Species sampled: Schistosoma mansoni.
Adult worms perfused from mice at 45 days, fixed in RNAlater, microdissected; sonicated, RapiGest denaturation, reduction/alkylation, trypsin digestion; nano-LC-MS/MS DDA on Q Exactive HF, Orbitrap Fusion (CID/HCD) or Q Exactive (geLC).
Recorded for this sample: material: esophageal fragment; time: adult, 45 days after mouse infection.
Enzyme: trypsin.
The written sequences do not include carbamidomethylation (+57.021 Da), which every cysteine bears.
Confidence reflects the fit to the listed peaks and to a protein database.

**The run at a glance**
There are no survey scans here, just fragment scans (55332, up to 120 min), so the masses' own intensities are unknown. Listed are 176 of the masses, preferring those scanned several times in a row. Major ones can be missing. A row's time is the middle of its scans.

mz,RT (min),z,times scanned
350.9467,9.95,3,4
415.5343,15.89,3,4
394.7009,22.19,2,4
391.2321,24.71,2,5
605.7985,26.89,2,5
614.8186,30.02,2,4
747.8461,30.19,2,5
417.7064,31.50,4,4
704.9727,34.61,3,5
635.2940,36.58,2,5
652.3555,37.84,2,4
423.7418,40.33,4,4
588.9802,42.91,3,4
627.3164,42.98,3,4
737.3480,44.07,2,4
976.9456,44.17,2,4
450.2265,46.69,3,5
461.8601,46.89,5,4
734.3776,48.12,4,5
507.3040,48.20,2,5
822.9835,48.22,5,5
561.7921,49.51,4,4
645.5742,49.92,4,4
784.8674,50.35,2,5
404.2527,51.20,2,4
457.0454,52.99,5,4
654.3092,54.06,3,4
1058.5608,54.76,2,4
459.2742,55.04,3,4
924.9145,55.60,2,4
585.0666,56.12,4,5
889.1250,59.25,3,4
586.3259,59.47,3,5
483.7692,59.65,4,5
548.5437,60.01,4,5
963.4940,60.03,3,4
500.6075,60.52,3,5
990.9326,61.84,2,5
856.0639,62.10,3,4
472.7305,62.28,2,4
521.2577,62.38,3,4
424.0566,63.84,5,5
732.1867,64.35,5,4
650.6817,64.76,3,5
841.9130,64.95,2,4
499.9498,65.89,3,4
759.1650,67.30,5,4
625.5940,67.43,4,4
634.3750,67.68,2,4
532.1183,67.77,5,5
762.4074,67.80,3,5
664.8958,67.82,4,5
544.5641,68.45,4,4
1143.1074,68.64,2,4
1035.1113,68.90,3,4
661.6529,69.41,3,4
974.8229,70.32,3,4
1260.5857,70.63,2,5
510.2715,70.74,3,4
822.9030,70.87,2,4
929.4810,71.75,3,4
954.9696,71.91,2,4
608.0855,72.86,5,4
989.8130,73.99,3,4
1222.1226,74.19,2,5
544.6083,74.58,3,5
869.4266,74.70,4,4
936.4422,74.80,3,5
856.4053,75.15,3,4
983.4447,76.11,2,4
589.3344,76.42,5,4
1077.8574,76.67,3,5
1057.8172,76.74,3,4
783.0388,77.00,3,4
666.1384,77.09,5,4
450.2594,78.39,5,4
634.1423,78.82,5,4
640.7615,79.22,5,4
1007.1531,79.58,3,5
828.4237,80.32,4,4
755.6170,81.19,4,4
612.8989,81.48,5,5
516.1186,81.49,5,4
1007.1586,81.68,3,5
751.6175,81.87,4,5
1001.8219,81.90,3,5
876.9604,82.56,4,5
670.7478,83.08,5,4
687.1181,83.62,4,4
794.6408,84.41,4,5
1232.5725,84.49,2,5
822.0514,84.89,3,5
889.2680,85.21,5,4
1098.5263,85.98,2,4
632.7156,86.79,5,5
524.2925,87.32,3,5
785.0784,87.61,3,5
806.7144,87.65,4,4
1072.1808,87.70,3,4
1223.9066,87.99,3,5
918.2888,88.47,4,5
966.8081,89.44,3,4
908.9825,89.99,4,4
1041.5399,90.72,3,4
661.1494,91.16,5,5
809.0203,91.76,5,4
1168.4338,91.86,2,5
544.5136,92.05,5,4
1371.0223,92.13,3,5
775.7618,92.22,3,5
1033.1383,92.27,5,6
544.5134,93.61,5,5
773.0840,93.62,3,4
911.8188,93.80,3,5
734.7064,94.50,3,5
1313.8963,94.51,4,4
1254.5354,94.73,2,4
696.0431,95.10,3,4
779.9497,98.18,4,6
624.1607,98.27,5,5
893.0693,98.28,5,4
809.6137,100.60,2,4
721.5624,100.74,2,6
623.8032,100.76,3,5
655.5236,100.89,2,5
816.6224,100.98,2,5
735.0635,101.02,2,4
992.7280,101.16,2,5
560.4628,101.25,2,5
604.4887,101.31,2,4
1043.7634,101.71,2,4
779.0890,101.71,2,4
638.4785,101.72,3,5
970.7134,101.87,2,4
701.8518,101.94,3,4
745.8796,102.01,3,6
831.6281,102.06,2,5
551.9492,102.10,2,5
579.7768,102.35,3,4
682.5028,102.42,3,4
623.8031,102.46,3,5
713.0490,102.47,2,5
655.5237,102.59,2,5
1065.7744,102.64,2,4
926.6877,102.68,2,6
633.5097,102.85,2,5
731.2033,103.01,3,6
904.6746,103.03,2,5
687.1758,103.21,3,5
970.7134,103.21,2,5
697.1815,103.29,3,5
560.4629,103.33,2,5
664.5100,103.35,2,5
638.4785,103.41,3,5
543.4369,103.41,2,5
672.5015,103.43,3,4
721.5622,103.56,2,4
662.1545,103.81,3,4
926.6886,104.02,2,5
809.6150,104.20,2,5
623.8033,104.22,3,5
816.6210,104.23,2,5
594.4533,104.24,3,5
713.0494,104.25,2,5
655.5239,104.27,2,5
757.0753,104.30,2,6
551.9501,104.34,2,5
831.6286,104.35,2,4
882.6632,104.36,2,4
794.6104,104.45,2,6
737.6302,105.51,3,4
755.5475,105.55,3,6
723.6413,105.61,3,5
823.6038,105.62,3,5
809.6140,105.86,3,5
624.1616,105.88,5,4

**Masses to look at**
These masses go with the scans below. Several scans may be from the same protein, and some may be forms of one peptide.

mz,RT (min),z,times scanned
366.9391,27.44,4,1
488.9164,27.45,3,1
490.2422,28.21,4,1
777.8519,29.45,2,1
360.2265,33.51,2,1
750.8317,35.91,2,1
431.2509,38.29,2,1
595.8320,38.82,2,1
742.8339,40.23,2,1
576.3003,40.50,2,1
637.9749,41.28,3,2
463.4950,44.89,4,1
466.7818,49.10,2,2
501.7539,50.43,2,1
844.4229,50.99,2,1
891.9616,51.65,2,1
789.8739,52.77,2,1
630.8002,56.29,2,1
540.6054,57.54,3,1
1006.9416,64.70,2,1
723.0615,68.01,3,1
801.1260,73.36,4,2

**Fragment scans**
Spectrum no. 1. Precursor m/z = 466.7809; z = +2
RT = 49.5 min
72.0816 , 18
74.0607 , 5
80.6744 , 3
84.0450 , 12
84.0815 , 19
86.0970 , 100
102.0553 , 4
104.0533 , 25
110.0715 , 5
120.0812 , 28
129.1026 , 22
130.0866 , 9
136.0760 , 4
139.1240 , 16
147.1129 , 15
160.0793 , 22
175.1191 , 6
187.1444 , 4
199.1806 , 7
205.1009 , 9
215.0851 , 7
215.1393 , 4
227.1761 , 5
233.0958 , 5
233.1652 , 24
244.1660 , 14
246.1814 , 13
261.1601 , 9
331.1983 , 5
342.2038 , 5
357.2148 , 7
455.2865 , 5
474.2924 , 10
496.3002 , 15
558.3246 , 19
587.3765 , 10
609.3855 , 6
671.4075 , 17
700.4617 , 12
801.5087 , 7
Assignment: MTLLVEVK [highly likely, 90%]
Fragment matches:
147.1129 y1
246.1814 y2
474.2924 y4
587.3765 y5
700.4617 y6
801.5087 y7
233.0958 b2
129.1026 y1-H2O
130.0866 y1-NH3
357.2148 y3-H2O
215.0851 b2-H2O
205.1009 a2
187.1444 TL-CO internal
199.1806 LL-CO internal
215.1393 TL internal
227.1761 LL internal
342.2038 LVE internal
455.2865 LLVE internal
72.0816 Imm-V
74.0607 Imm-T
84.0450 Imm-E-H2O
84.0815 Imm-K-NH3
86.0970 Imm-L/I
102.0553 Imm-E
104.0533 Imm-M

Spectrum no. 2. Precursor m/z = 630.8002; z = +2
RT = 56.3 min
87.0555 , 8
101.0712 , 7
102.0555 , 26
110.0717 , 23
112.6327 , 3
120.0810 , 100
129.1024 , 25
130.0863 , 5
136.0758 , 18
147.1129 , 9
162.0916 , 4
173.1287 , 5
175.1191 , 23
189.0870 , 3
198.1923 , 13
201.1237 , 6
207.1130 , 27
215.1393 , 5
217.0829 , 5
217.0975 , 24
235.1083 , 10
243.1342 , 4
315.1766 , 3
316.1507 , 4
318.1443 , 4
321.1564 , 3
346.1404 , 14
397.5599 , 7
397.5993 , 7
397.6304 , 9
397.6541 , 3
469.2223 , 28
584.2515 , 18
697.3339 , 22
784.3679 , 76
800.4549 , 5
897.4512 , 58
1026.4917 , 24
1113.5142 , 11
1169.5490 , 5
Assignment: FSELSLDMYR [almost certain, 99%]
Fragment matches:
175.1191 y1
469.2223 y3
584.2515 y4
697.3339 y5
784.3679 y6
897.4512 y7
1026.4917 y8
1113.5142 y9
235.1083 b2
321.1564 y2-NH3
217.0975 b2-H2O
346.1404 b3-H2O
207.1130 a2
173.1287 LS-CO internal
189.0870 SE-CO internal
201.1237 LS internal
215.1393 EL-CO internal
217.0829 SE internal
243.1342 EL internal
316.1507 SLD internal
102.0555 Imm-E
120.0810 Imm-F
136.0758 Imm-Y

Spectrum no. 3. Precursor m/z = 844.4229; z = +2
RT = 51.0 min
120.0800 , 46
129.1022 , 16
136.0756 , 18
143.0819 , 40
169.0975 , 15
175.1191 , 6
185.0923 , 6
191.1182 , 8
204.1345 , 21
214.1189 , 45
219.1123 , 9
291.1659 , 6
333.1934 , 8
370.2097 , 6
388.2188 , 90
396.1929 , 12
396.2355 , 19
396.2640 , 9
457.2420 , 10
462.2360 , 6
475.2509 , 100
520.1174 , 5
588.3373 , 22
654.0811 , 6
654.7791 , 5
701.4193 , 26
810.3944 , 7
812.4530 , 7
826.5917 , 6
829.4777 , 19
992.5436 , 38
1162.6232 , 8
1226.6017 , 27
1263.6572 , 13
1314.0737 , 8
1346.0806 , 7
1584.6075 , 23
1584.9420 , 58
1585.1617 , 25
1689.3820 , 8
Assignment: AAAFTSM(ox)YQLISPSGK [almost certain, 99%]
Fragment matches:
204.1345 y2
291.1659 y3
388.2188 y4
475.2509 y5
588.3373 y6
701.4193 y7
829.4777 y8
992.5436 y9
1226.6017 y11
143.0819 b2
214.1189 b3
462.2360 b5
129.1022 y1-H2O
370.2097 y4-H2O
457.2420 y5-H2O
812.4530 y8-NH3
1263.6572 y12-CH4SO
185.0923 SP internal
191.1182 AF-CO internal
219.1123 AF internal
120.0800 Imm-F
136.0756 Imm-Y

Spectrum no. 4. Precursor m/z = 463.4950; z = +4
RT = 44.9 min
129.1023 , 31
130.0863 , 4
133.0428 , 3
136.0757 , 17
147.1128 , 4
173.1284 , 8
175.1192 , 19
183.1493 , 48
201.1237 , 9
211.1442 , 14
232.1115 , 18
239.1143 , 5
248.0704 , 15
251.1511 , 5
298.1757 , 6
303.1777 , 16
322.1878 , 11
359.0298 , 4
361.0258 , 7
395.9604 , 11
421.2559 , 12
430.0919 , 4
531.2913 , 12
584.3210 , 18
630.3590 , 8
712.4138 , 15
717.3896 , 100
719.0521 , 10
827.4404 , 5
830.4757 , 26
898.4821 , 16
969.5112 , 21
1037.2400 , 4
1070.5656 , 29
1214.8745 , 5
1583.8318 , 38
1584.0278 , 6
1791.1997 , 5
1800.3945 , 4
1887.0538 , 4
Assignment: LSCVAIHTAADKYVFR [almost certain, 99%]
Fragment matches:
175.1192 y1
322.1878 y2
421.2559 y3
584.3210 y4
712.4138 y5
827.4404 y6
898.4821 y7
969.5112 y8
1070.5656 y9
201.1237 b2
173.1284 a2
133.0428 Imm-C(cam)
136.0757 Imm-Y

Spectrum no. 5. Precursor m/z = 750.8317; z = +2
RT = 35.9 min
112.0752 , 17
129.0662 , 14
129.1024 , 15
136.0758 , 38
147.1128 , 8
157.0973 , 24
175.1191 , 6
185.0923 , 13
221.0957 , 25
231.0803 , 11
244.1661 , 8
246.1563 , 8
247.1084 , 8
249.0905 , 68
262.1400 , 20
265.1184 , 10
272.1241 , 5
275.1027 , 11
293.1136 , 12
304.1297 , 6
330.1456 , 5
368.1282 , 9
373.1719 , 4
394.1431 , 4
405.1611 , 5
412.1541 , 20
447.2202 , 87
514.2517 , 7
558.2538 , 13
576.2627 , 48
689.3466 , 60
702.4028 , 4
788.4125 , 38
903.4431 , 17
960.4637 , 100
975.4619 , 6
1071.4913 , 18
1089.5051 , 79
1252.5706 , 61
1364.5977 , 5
Assignment: M(ox)TYEGDVLEGQDK [almost certain, 99%]
Fragment matches:
147.1128 y1
262.1400 y2
447.2202 y4
576.2627 y5
689.3466 y6
788.4125 y7
903.4431 y8
960.4637 y9
1089.5051 y10
1252.5706 y11
249.0905 b2
412.1541 b3
129.1024 y1-H2O
373.1719 y3-NH3
558.2538 y5-H2O
1071.4913 y10-H2O
185.0923 b2-CH4SO
231.0803 b2-H2O
394.1431 b3-H2O
221.0957 a2
247.1084 TY-H2O internal
265.1184 TY internal
272.1241 GDV internal
275.1027 YE-H2O internal
293.1136 YE internal
136.0758 Imm-Y

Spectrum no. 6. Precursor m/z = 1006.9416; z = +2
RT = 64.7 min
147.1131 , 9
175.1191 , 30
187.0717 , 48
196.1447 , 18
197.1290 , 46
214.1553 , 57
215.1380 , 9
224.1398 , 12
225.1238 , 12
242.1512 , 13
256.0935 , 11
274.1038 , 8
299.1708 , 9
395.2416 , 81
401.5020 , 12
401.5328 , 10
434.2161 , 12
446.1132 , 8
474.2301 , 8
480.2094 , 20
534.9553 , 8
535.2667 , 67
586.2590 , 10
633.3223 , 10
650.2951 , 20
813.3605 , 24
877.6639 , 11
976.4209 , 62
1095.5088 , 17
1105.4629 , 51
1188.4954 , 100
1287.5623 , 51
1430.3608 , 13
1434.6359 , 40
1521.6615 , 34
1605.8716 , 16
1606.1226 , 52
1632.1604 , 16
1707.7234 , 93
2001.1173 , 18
Assignment: QIGESFVM(ox)EYYDTMQR [almost certain, 99%]
Fragment matches:
175.1191 y1
434.2161 y3
535.2667 y4
650.2951 y5
813.3605 y6
976.4209 y7
1105.4629 y8
242.1512 b2
299.1708 b3
1188.4954 y9-CH4SO
1287.5623 y10-CH4SO
1434.6359 y11-CH4SO
1521.6615 y12-CH4SO
224.1398 b2-H2O
225.1238 b2-NH3
214.1553 a2
256.0935 GES-H2O internal
274.1038 GES internal

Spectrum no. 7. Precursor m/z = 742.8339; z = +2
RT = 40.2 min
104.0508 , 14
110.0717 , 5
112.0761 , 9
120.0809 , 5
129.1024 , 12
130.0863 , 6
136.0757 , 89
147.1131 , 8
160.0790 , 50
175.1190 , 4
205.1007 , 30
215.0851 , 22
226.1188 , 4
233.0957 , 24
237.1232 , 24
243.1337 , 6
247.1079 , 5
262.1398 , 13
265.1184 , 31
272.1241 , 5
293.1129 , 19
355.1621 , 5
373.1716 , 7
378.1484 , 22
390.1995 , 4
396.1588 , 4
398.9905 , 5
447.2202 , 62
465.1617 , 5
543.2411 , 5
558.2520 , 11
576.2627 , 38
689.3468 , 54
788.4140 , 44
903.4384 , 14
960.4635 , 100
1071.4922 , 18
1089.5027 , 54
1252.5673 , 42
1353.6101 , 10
Relative to scan 5, this peptide measures about 16.00 Da lighter. Shared peaks include that scan's y4, y5, y6, y7, y8, y9, y10 and y11. Shifted by that mass: scan 5's b2 to 233.0957, b3 to 396.1588.
Assignment: MTYEGDVLEGQDK [almost certain, 99%]
Fragment matches:
147.1131 y1
262.1398 y2
390.1995 y3
447.2202 y4
576.2627 y5
689.3468 y6
788.4140 y7
903.4384 y8
960.4635 y9
1089.5027 y10
1252.5673 y11
1353.6101 y12
233.0957 b2
396.1588 b3
129.1024 y1-H2O
130.0863 y1-NH3
373.1716 y3-NH3
558.2520 y5-H2O
1071.4922 y10-H2O
215.0851 b2-H2O
378.1484 b3-H2O
205.1007 a2
237.1232 TY-CO internal
243.1337 LE internal
247.1079 TY-H2O internal
265.1184 TY internal
272.1241 GDV internal
293.1129 YE internal
465.1617 YEGD internal
104.0508 Imm-M
136.0757 Imm-Y

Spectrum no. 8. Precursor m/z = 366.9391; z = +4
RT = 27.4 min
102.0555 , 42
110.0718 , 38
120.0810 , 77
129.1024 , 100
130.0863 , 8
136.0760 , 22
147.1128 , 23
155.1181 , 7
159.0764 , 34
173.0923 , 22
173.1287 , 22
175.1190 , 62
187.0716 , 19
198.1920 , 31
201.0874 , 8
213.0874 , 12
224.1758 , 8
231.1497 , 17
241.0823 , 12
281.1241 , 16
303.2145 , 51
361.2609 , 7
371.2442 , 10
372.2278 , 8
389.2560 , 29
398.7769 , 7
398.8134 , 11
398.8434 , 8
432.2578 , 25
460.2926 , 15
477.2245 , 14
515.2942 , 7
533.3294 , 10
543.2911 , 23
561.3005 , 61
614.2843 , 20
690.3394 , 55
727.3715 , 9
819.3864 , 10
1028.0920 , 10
Assignment: KLFADAEEEEKR [almost certain, 99%]
Fragment matches:
175.1190 y1
303.2145 y2
432.2578 y3
561.3005 y4
690.3394 y5
819.3864 y6
389.2560 b3
460.2926 b4
543.2911 y4-H2O
224.1758 b2-H2O
371.2442 b3-H2O
372.2278 b3-NH3
361.2609 a3
159.0764 AD-CO internal
173.0923 AE-CO internal
187.0716 AD internal
201.0874 AE internal
102.0555 Imm-E
120.0810 Imm-F

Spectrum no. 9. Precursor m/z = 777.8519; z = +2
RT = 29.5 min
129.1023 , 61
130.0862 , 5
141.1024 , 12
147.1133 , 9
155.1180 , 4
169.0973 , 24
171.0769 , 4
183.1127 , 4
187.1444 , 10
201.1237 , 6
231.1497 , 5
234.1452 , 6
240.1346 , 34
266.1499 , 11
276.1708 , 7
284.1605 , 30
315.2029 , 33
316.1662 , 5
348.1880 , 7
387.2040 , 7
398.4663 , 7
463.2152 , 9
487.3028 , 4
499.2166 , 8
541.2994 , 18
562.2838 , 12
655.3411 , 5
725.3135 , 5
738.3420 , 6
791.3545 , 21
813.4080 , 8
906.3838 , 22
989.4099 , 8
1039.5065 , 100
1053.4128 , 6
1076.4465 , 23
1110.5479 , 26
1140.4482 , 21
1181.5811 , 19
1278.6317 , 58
Assignment: LSTLSM(ox)DGGDVDNSK [almost certain, 99%]
Fragment matches:
147.1133 y1
234.1452 y2
348.1880 y3
463.2152 y4
562.2838 y5
791.3545 y8
906.3838 y9
1053.4128 y10
1140.4482 y11
201.1237 b2
129.1023 y1-H2O
130.0862 y1-NH3
1076.4465 y11-CH4SO
183.1127 b2-H2O
284.1605 b3-H2O

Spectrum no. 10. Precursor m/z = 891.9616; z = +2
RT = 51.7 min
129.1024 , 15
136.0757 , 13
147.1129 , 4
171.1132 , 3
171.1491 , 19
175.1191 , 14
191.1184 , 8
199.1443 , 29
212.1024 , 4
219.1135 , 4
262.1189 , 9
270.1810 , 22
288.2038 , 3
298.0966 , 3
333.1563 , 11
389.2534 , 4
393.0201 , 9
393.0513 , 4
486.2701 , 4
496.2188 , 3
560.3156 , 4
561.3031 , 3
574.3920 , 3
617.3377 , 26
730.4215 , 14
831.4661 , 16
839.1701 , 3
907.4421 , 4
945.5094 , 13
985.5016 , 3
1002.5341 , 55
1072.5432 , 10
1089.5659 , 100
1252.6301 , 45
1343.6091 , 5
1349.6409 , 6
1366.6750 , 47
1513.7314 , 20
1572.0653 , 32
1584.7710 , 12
Assignment: VVAFNYSGNTLGGNTLR [almost certain, 99%]
Fragment matches:
175.1191 y1
288.2038 y2
389.2534 y3
560.3156 y5
617.3377 y6
730.4215 y7
831.4661 y8
945.5094 y9
1002.5341 y10
1089.5659 y11
1252.6301 y12
1366.6750 y13
1513.7314 y14
1584.7710 y15
199.1443 b2
270.1810 b3
486.2701 y4-NH3
985.5016 y10-NH3
1072.5432 y11-NH3
1349.6409 y13-NH3
171.1491 a2
171.1132 VA internal
191.1184 AF-CO internal
219.1135 AF internal
262.1189 FN internal
333.1563 AFN internal
496.2188 AFNY internal
136.0757 Imm-Y

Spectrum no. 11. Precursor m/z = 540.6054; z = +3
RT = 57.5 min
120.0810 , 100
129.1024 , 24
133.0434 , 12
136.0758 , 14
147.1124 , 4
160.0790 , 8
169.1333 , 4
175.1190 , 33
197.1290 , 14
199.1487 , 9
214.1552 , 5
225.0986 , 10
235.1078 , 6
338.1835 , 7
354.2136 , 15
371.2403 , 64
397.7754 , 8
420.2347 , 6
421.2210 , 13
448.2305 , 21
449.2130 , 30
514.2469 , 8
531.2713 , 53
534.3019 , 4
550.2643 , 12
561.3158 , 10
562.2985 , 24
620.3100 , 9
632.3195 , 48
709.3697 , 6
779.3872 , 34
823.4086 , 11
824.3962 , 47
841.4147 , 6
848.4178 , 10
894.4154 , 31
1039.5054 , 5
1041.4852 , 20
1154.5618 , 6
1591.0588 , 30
Assignment: QLSHLFDFTCPVR [almost certain, 99%]
Fragment matches:
175.1190 y1
371.2403 y3
531.2713 y4
632.3195 y5
779.3872 y6
894.4154 y7
1041.4852 y8
1154.5618 y9
841.4147 b7
354.2136 y3-NH3
514.2469 y4-NH3
448.2305 b4-H2O
449.2130 b4-NH3
561.3158 b5-H2O
562.2985 b5-NH3
709.3697 b6-NH3
823.4086 b7-H2O
824.3962 b7-NH3
214.1552 a2
169.1333 PV-CO internal
197.1290 PV internal
225.0986 SH internal
338.1835 LSH internal
120.0810 Imm-F
133.0434 Imm-C(cam)

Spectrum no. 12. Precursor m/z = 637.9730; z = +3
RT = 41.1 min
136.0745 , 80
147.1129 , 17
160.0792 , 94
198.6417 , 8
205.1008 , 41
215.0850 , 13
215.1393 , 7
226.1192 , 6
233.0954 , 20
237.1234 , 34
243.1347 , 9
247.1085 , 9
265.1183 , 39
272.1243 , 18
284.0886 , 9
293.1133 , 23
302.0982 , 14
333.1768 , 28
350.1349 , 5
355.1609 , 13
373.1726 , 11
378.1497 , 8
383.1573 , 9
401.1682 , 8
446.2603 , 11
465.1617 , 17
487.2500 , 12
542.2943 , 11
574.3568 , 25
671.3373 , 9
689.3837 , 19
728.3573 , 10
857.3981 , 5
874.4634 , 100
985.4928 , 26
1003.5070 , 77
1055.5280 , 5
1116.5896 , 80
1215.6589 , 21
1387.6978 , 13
Compared with scan 7, this peptide measures about 427.24 Da heavier. Shared peaks include scan 7's b2 and y1. Moved by the same mass: that scan's y2 to 689.3837 (y6 here), y4 to 874.4634 (y8 here), y5 to 1003.5070 (y9 here), y6 to 1116.5896 (y10 here), y7 to 1215.6589 (y11 here).
Assignment: MTYEGDVLEGQDKIGEK [almost certain, 99%]
Fragment matches:
147.1129 y1
333.1768 y3
446.2603 y4
574.3568 y5
689.3837 y6
874.4634 y8
1003.5070 y9
1116.5896 y10
1215.6589 y11
1387.6978 y13
233.0954 b2
985.4928 y9-H2O
215.0850 b2-H2O
378.1497 b3-H2O
205.1008 a2
215.1393 LE-CO internal
237.1234 TY-CO internal
243.1347 LE internal
247.1085 TY-H2O internal
265.1183 TY internal
272.1243 GDV internal
284.0886 EGD-H2O internal
293.1133 YE internal
302.0982 EGD internal
350.1349 YEG internal
401.1682 EGDV internal
465.1617 YEGD internal
136.0745 Imm-Y

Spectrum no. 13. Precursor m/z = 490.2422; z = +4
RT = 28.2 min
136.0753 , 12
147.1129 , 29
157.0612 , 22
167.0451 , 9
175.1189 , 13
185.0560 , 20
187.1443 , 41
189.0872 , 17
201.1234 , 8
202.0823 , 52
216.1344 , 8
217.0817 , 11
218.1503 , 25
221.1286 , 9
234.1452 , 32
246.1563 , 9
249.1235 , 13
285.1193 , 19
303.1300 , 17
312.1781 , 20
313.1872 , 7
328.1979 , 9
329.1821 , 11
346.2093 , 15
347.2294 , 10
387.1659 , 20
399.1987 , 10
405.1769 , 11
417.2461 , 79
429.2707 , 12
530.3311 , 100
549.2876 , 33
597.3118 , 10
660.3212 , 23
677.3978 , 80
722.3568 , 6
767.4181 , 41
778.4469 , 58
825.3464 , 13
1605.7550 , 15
Assignment: SENKHNDIELTQSDISK [highly likely, 90%]
Fragment matches:
147.1129 y1
234.1452 y2
347.2294 y3
549.2876 y5
217.0817 b2
825.3464 b7
216.1344 y2-H2O
660.3212 y6-NH3
189.0872 a2
303.1300 a3
Looks chimeric with: SNTFIAQAK, 2+, precursor 490.26. Ions: b2 202.0823, y2 218.1503, y3 346.2093, y4 417.2461, y5 530.3311, y6 677.3978, y7 778.4469

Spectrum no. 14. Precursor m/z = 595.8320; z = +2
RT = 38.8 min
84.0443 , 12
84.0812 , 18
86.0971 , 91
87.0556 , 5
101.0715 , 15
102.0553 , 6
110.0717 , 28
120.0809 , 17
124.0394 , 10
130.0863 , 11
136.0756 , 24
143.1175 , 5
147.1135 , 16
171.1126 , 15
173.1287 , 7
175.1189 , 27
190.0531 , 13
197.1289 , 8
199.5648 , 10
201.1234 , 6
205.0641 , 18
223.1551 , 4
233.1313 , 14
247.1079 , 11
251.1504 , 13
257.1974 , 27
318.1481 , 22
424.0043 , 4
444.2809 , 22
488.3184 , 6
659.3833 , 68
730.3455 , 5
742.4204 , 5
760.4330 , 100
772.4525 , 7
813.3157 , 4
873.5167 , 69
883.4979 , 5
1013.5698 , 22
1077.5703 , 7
Assignment: IGM(ox)LTGNTVIR [almost certain, 99%]
Fragment matches:
175.1189 y1
488.3184 y4
659.3833 y6
760.4330 y7
873.5167 y8
1077.5703 y10
171.1126 b2
318.1481 b3
742.4204 y7-H2O
1013.5698 y10-CH4SO
143.1175 a2
173.1287 TV-CO internal
201.1234 TV internal
205.0641 GM(ox) internal
86.0971 Imm-L/I
87.0556 Imm-N

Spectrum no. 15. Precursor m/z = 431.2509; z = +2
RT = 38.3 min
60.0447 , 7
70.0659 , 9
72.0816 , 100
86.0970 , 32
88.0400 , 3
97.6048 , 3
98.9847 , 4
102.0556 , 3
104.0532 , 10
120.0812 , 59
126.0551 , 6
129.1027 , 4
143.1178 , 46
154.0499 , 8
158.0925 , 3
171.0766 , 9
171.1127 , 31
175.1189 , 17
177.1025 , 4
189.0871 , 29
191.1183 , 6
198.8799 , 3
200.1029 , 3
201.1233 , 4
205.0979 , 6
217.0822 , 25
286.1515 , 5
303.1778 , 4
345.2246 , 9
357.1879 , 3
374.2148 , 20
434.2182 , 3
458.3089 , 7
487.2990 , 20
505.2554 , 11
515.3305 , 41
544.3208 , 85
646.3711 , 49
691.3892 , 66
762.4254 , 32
Assignment: VAFGLAQR [almost certain, 99%]
Fragment matches:
175.1189 y1
303.1778 y2
374.2148 y3
487.2990 y4
544.3208 y5
691.3892 y6
762.4254 y7
171.1127 b2
158.0925 y1-NH3
286.1515 y2-NH3
143.1178 a2
177.1025 FG-CO internal
200.1029 AQ internal
205.0979 FG internal
72.0816 Imm-V
86.0970 Imm-L/I
120.0812 Imm-F
Looks chimeric with: SEMGLGLR, 2+, precursor 431.73. Ions: b2 217.0822, y3 345.2246, y4 458.3089, y5 515.3305, y6 646.3711

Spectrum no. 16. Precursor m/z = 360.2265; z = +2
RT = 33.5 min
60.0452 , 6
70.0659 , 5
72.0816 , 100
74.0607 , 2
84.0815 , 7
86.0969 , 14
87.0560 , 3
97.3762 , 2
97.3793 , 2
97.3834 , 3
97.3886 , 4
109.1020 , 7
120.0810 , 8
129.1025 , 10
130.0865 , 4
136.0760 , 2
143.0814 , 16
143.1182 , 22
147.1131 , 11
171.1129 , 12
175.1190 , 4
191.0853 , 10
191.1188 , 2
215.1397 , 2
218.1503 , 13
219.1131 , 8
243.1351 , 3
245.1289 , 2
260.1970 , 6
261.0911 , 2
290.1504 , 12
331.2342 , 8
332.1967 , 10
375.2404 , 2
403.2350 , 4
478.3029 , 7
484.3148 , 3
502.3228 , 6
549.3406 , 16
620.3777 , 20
Assignment: VAAFLAK [almost certain, 99%]
Fragment matches:
147.1131 y1
218.1503 y2
331.2342 y3
478.3029 y4
549.3406 y5
620.3777 y6
171.1129 b2
129.1025 y1-H2O
130.0865 y1-NH3
143.1182 a2
143.0814 AA internal
191.1188 AF-CO internal
219.1131 AF internal
290.1504 AAF internal
332.1967 AFL internal
403.2350 AAFL internal
72.0816 Imm-V
84.0815 Imm-K-NH3
86.0969 Imm-L/I
120.0810 Imm-F

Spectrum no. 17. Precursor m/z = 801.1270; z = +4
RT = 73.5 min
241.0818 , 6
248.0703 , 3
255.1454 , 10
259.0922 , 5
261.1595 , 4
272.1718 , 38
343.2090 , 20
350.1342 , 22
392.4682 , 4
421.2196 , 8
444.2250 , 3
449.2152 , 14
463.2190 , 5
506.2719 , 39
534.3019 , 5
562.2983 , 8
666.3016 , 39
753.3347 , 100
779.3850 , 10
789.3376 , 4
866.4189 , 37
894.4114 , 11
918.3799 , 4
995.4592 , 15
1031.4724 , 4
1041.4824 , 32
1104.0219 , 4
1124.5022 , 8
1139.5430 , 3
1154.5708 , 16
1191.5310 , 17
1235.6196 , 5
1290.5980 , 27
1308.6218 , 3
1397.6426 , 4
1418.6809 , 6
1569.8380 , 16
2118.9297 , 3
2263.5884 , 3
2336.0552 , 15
Assignment: SDFLYALEHDVKPAFGASEEELSCYAPR [highly likely, 90%]
Fragment matches:
272.1718 y2
343.2090 y3
506.2719 y4
666.3016 y5
753.3347 y6
866.4189 y7
995.4592 y8
1124.5022 y9
350.1342 b3
463.2190 b4
1191.5310 b10
1290.5980 b11
1104.0219 b20²⁺
2336.0552 b21
255.1454 y2-NH3
241.0818 EE-H2O internal
248.0703 SC internal
259.0922 EE internal
261.1595 FL internal
444.2250 PAFGA internal

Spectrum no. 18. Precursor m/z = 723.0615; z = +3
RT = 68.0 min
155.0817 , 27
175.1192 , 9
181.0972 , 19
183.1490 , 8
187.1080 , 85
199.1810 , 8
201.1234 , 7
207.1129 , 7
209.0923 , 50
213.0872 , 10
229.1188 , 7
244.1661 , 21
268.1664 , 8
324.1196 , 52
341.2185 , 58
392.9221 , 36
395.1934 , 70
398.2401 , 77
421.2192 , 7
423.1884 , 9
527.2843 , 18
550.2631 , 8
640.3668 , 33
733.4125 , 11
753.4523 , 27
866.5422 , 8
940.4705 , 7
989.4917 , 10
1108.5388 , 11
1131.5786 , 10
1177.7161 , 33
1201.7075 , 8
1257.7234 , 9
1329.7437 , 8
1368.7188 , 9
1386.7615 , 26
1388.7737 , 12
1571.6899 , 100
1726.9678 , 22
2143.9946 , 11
Assignment: EPDVETYRPLTLLLEGPPK [almost certain, 99%]
Fragment matches:
244.1661 y2
341.2185 y3
398.2401 y4
527.2843 y5
640.3668 y6
753.4523 y7
866.5422 y8
1177.7161 y11
1726.9678 y15
209.0923 b2-H2O
324.1196 b3-H2O
423.1884 b4-H2O
155.0817 GP internal
201.1234 VE-CO internal
213.0872 PD internal
229.1188 VE internal
421.2192 TYR internal
550.2631 ETYR internal

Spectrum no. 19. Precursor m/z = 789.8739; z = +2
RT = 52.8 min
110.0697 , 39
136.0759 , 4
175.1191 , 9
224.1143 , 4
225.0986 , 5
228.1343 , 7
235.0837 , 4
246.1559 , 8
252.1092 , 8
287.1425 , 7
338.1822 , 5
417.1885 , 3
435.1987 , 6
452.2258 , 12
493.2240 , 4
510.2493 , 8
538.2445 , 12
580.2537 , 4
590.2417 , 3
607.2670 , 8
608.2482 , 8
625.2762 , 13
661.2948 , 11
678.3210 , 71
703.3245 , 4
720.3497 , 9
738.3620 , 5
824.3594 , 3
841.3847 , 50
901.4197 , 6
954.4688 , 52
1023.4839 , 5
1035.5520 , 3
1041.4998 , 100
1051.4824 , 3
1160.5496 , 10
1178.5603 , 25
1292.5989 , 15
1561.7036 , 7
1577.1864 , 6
Assignment: (ac)-MLNHSLYPENYR [almost certain, 99%]
Fragment matches:
175.1191 y1
338.1822 y2
452.2258 y3
678.3210 y5
841.3847 y6
954.4688 y7
1041.4998 y8
1178.5603 y9
1292.5989 y10
287.1425 b2
538.2445 b4
625.2762 b5
738.3620 b6
901.4197 b7
435.1987 y3-NH3
661.2948 y5-NH3
824.3594 y6-NH3
1023.4839 y8-H2O
1160.5496 y9-H2O
607.2670 b5-H2O
608.2482 b5-NH3
720.3497 b6-H2O
510.2493 a4
224.1143 NH-CO internal
225.0986 HS internal
228.1343 LN internal
252.1092 NH internal
110.0697 Imm-H
136.0759 Imm-Y

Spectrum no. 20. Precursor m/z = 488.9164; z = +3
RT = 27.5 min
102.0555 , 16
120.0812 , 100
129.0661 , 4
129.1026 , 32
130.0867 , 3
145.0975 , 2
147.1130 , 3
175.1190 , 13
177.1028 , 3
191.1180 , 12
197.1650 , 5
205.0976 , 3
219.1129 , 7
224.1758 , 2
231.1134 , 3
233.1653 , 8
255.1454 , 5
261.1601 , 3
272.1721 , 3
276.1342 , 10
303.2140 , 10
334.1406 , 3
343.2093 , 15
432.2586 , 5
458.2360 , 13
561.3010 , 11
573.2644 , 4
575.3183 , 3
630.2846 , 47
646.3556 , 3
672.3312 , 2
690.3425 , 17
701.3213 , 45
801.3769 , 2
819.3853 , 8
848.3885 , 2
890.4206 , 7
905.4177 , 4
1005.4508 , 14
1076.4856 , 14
Same neutral mass as scan 8, at another charge and at about the same time. Shared peaks include that scan's y1, y2, y3, y4, y5 and y6.
Assignment: KLFADAEEEEKR [almost certain, 99%]
Fragment matches:
175.1190 y1
303.2140 y2
432.2586 y3
561.3010 y4
690.3425 y5
819.3853 y6
890.4206 y7
1005.4508 y8
1076.4856 y9
575.3183 b5
646.3556 b6
672.3312 y5-H2O
801.3769 y6-H2O
224.1758 b2-H2O
191.1180 FA-CO internal
219.1129 FA internal
233.1653 LF-CO internal
261.1601 LF internal
334.1406 FAD internal
102.0555 Imm-E
120.0812 Imm-F

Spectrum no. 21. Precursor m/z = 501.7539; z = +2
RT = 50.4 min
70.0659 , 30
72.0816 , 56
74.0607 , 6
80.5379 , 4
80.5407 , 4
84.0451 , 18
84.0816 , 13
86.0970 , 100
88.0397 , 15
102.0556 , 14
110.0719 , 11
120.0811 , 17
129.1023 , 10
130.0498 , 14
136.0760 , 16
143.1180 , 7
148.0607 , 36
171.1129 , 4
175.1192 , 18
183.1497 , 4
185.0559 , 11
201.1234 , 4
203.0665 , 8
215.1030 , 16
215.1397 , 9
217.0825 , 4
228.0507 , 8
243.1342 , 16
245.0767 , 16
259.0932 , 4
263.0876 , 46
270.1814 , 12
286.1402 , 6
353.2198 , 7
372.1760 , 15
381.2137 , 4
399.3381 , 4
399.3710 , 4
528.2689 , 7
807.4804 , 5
Assignment: LEEVGIVDE [almost certain, 99%]
Fragment matches:
148.0607 y1
263.0876 y2
243.1342 b2
372.1760 b3
528.2689 b5
130.0498 y1-H2O
245.0767 y2-H2O
215.1397 a2
143.1180 GI-CO internal
171.1129 GI internal
215.1030 VD internal
259.0932 EE internal
270.1814 VGI internal
286.1402 EVG internal
72.0816 Imm-V
84.0451 Imm-E-H2O
86.0970 Imm-L/I
88.0397 Imm-D
102.0556 Imm-E

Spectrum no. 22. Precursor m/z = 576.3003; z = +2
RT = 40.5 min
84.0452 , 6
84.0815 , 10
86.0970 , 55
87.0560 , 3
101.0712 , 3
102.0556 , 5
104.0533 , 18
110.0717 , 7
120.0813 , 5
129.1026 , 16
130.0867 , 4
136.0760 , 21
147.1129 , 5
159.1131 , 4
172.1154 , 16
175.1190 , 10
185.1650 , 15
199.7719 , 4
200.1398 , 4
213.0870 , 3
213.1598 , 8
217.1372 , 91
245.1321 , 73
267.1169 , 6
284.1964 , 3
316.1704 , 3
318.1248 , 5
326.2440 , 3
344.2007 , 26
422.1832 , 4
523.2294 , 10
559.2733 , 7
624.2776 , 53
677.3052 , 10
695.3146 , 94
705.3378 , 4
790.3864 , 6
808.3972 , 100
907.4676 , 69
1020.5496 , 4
Assignment: MLVLATTSCR [almost certain, 99%]
Fragment matches:
175.1190 y1
422.1832 y3
523.2294 y4
624.2776 y5
695.3146 y6
808.3972 y7
907.4676 y8
1020.5496 y9
245.1321 b2
344.2007 b3
318.1248 y2-NH3
677.3052 y6-H2O
790.3864 y7-H2O
217.1372 a2
185.1650 LV-CO internal
213.1598 LV internal
284.1964 VLA internal
326.2440 LVL internal
86.0970 Imm-L/I
104.0533 Imm-M

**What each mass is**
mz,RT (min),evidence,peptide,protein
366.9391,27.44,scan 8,KLFADAEEEEKR,Vesicle-fusing ATPase (G4VMW9)
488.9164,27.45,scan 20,KLFADAEEEEKR,Vesicle-fusing ATPase (G4VMW9)
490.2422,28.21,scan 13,SENKHNDIELTQSDISK,Gamma-glutamyltransferase-like protein 3 (T03 family) (A0A3Q0KIW6)
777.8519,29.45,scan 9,LSTLSM(ox)DGGDVDNSK,Vesicle-fusing ATPase (G4VMW9)
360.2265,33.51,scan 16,VAAFLAK,Vesicle-fusing ATPase (G4VMW9)
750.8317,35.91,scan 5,M(ox)TYEGDVLEGQDK,Nuclear transport factor 2 (Q15ES0)
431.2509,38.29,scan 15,VAFGLAQR,Vesicle-fusing ATPase (G4VMW9)
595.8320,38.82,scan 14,IGM(ox)LTGNTVIR,Vesicle-fusing ATPase (G4VMW9)
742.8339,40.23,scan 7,MTYEGDVLEGQDK,Nuclear transport factor 2 (Q15ES0)
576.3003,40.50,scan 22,MLVLATTSCR,Vesicle-fusing ATPase (G4VMW9)
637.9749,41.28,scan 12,MTYEGDVLEGQDKIGEK,Nuclear transport factor 2 (Q15ES0)
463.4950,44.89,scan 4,LSCVAIHTAADKYVFR,Vesicle-fusing ATPase (G4VMW9)
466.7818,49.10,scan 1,MTLLVEVK,Vesicle-fusing ATPase (G4VMW9)
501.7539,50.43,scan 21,LEEVGIVDE,Vesicle-fusing ATPase (G4VMW9)
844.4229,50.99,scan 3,AAAFTSM(ox)YQLISPSGK,Vesicle-fusing ATPase (G4VMW9)
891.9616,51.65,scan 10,VVAFNYSGNTLGGNTLR,MAM domain-containing protein (A0A5K4F892)
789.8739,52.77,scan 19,(ac)-MLNHSLYPENYR,Nuclear transport factor 2 (Q15ES0)
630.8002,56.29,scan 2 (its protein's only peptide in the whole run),FSELSLDMYR,Protein SCAI (A0A3Q0KKZ4) (rests on one peptide)
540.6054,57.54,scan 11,QLSHLFDFTCPVR,Gamma-glutamyltransferase-like protein 3 (T03 family) (A0A3Q0KIW6)
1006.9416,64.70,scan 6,QIGESFVM(ox)EYYDTMQR,Nuclear transport factor 2 (Q15ES0)
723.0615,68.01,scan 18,EPDVETYRPLTLLLEGPPK,Vesicle-fusing ATPase (G4VMW9)
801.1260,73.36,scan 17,SDFLYALEHDVKPAFGASEEELSCYAPR,Vesicle-fusing ATPase (G4VMW9)

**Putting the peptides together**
- Scans 1, 3, 4, 8, 9, 14, 15, 16, 17, 18, 20, 21 and 22: 12 peptides of Vesicle-fusing ATPase (G4VMW9). These scans cover residues 30-45, 57-64, 140-147, 149-174, 304-315, 447-462, 478-505, 530-548, 642-651 and 728-743 of its 743 residues.
- Scans 5, 6, 7, 12 and 19: 4 peptides of Nuclear transport factor 2 (Q15ES0). These scans cover residues 1-28 and 43-59 of its 129 residues.
- Scans 11 and 13: 2 peptides of Gamma-glutamyltransferase-like protein 3 (T03 family) (A0A3Q0KIW6). These scans cover residues 5-21 and 151-163 of its 681 residues.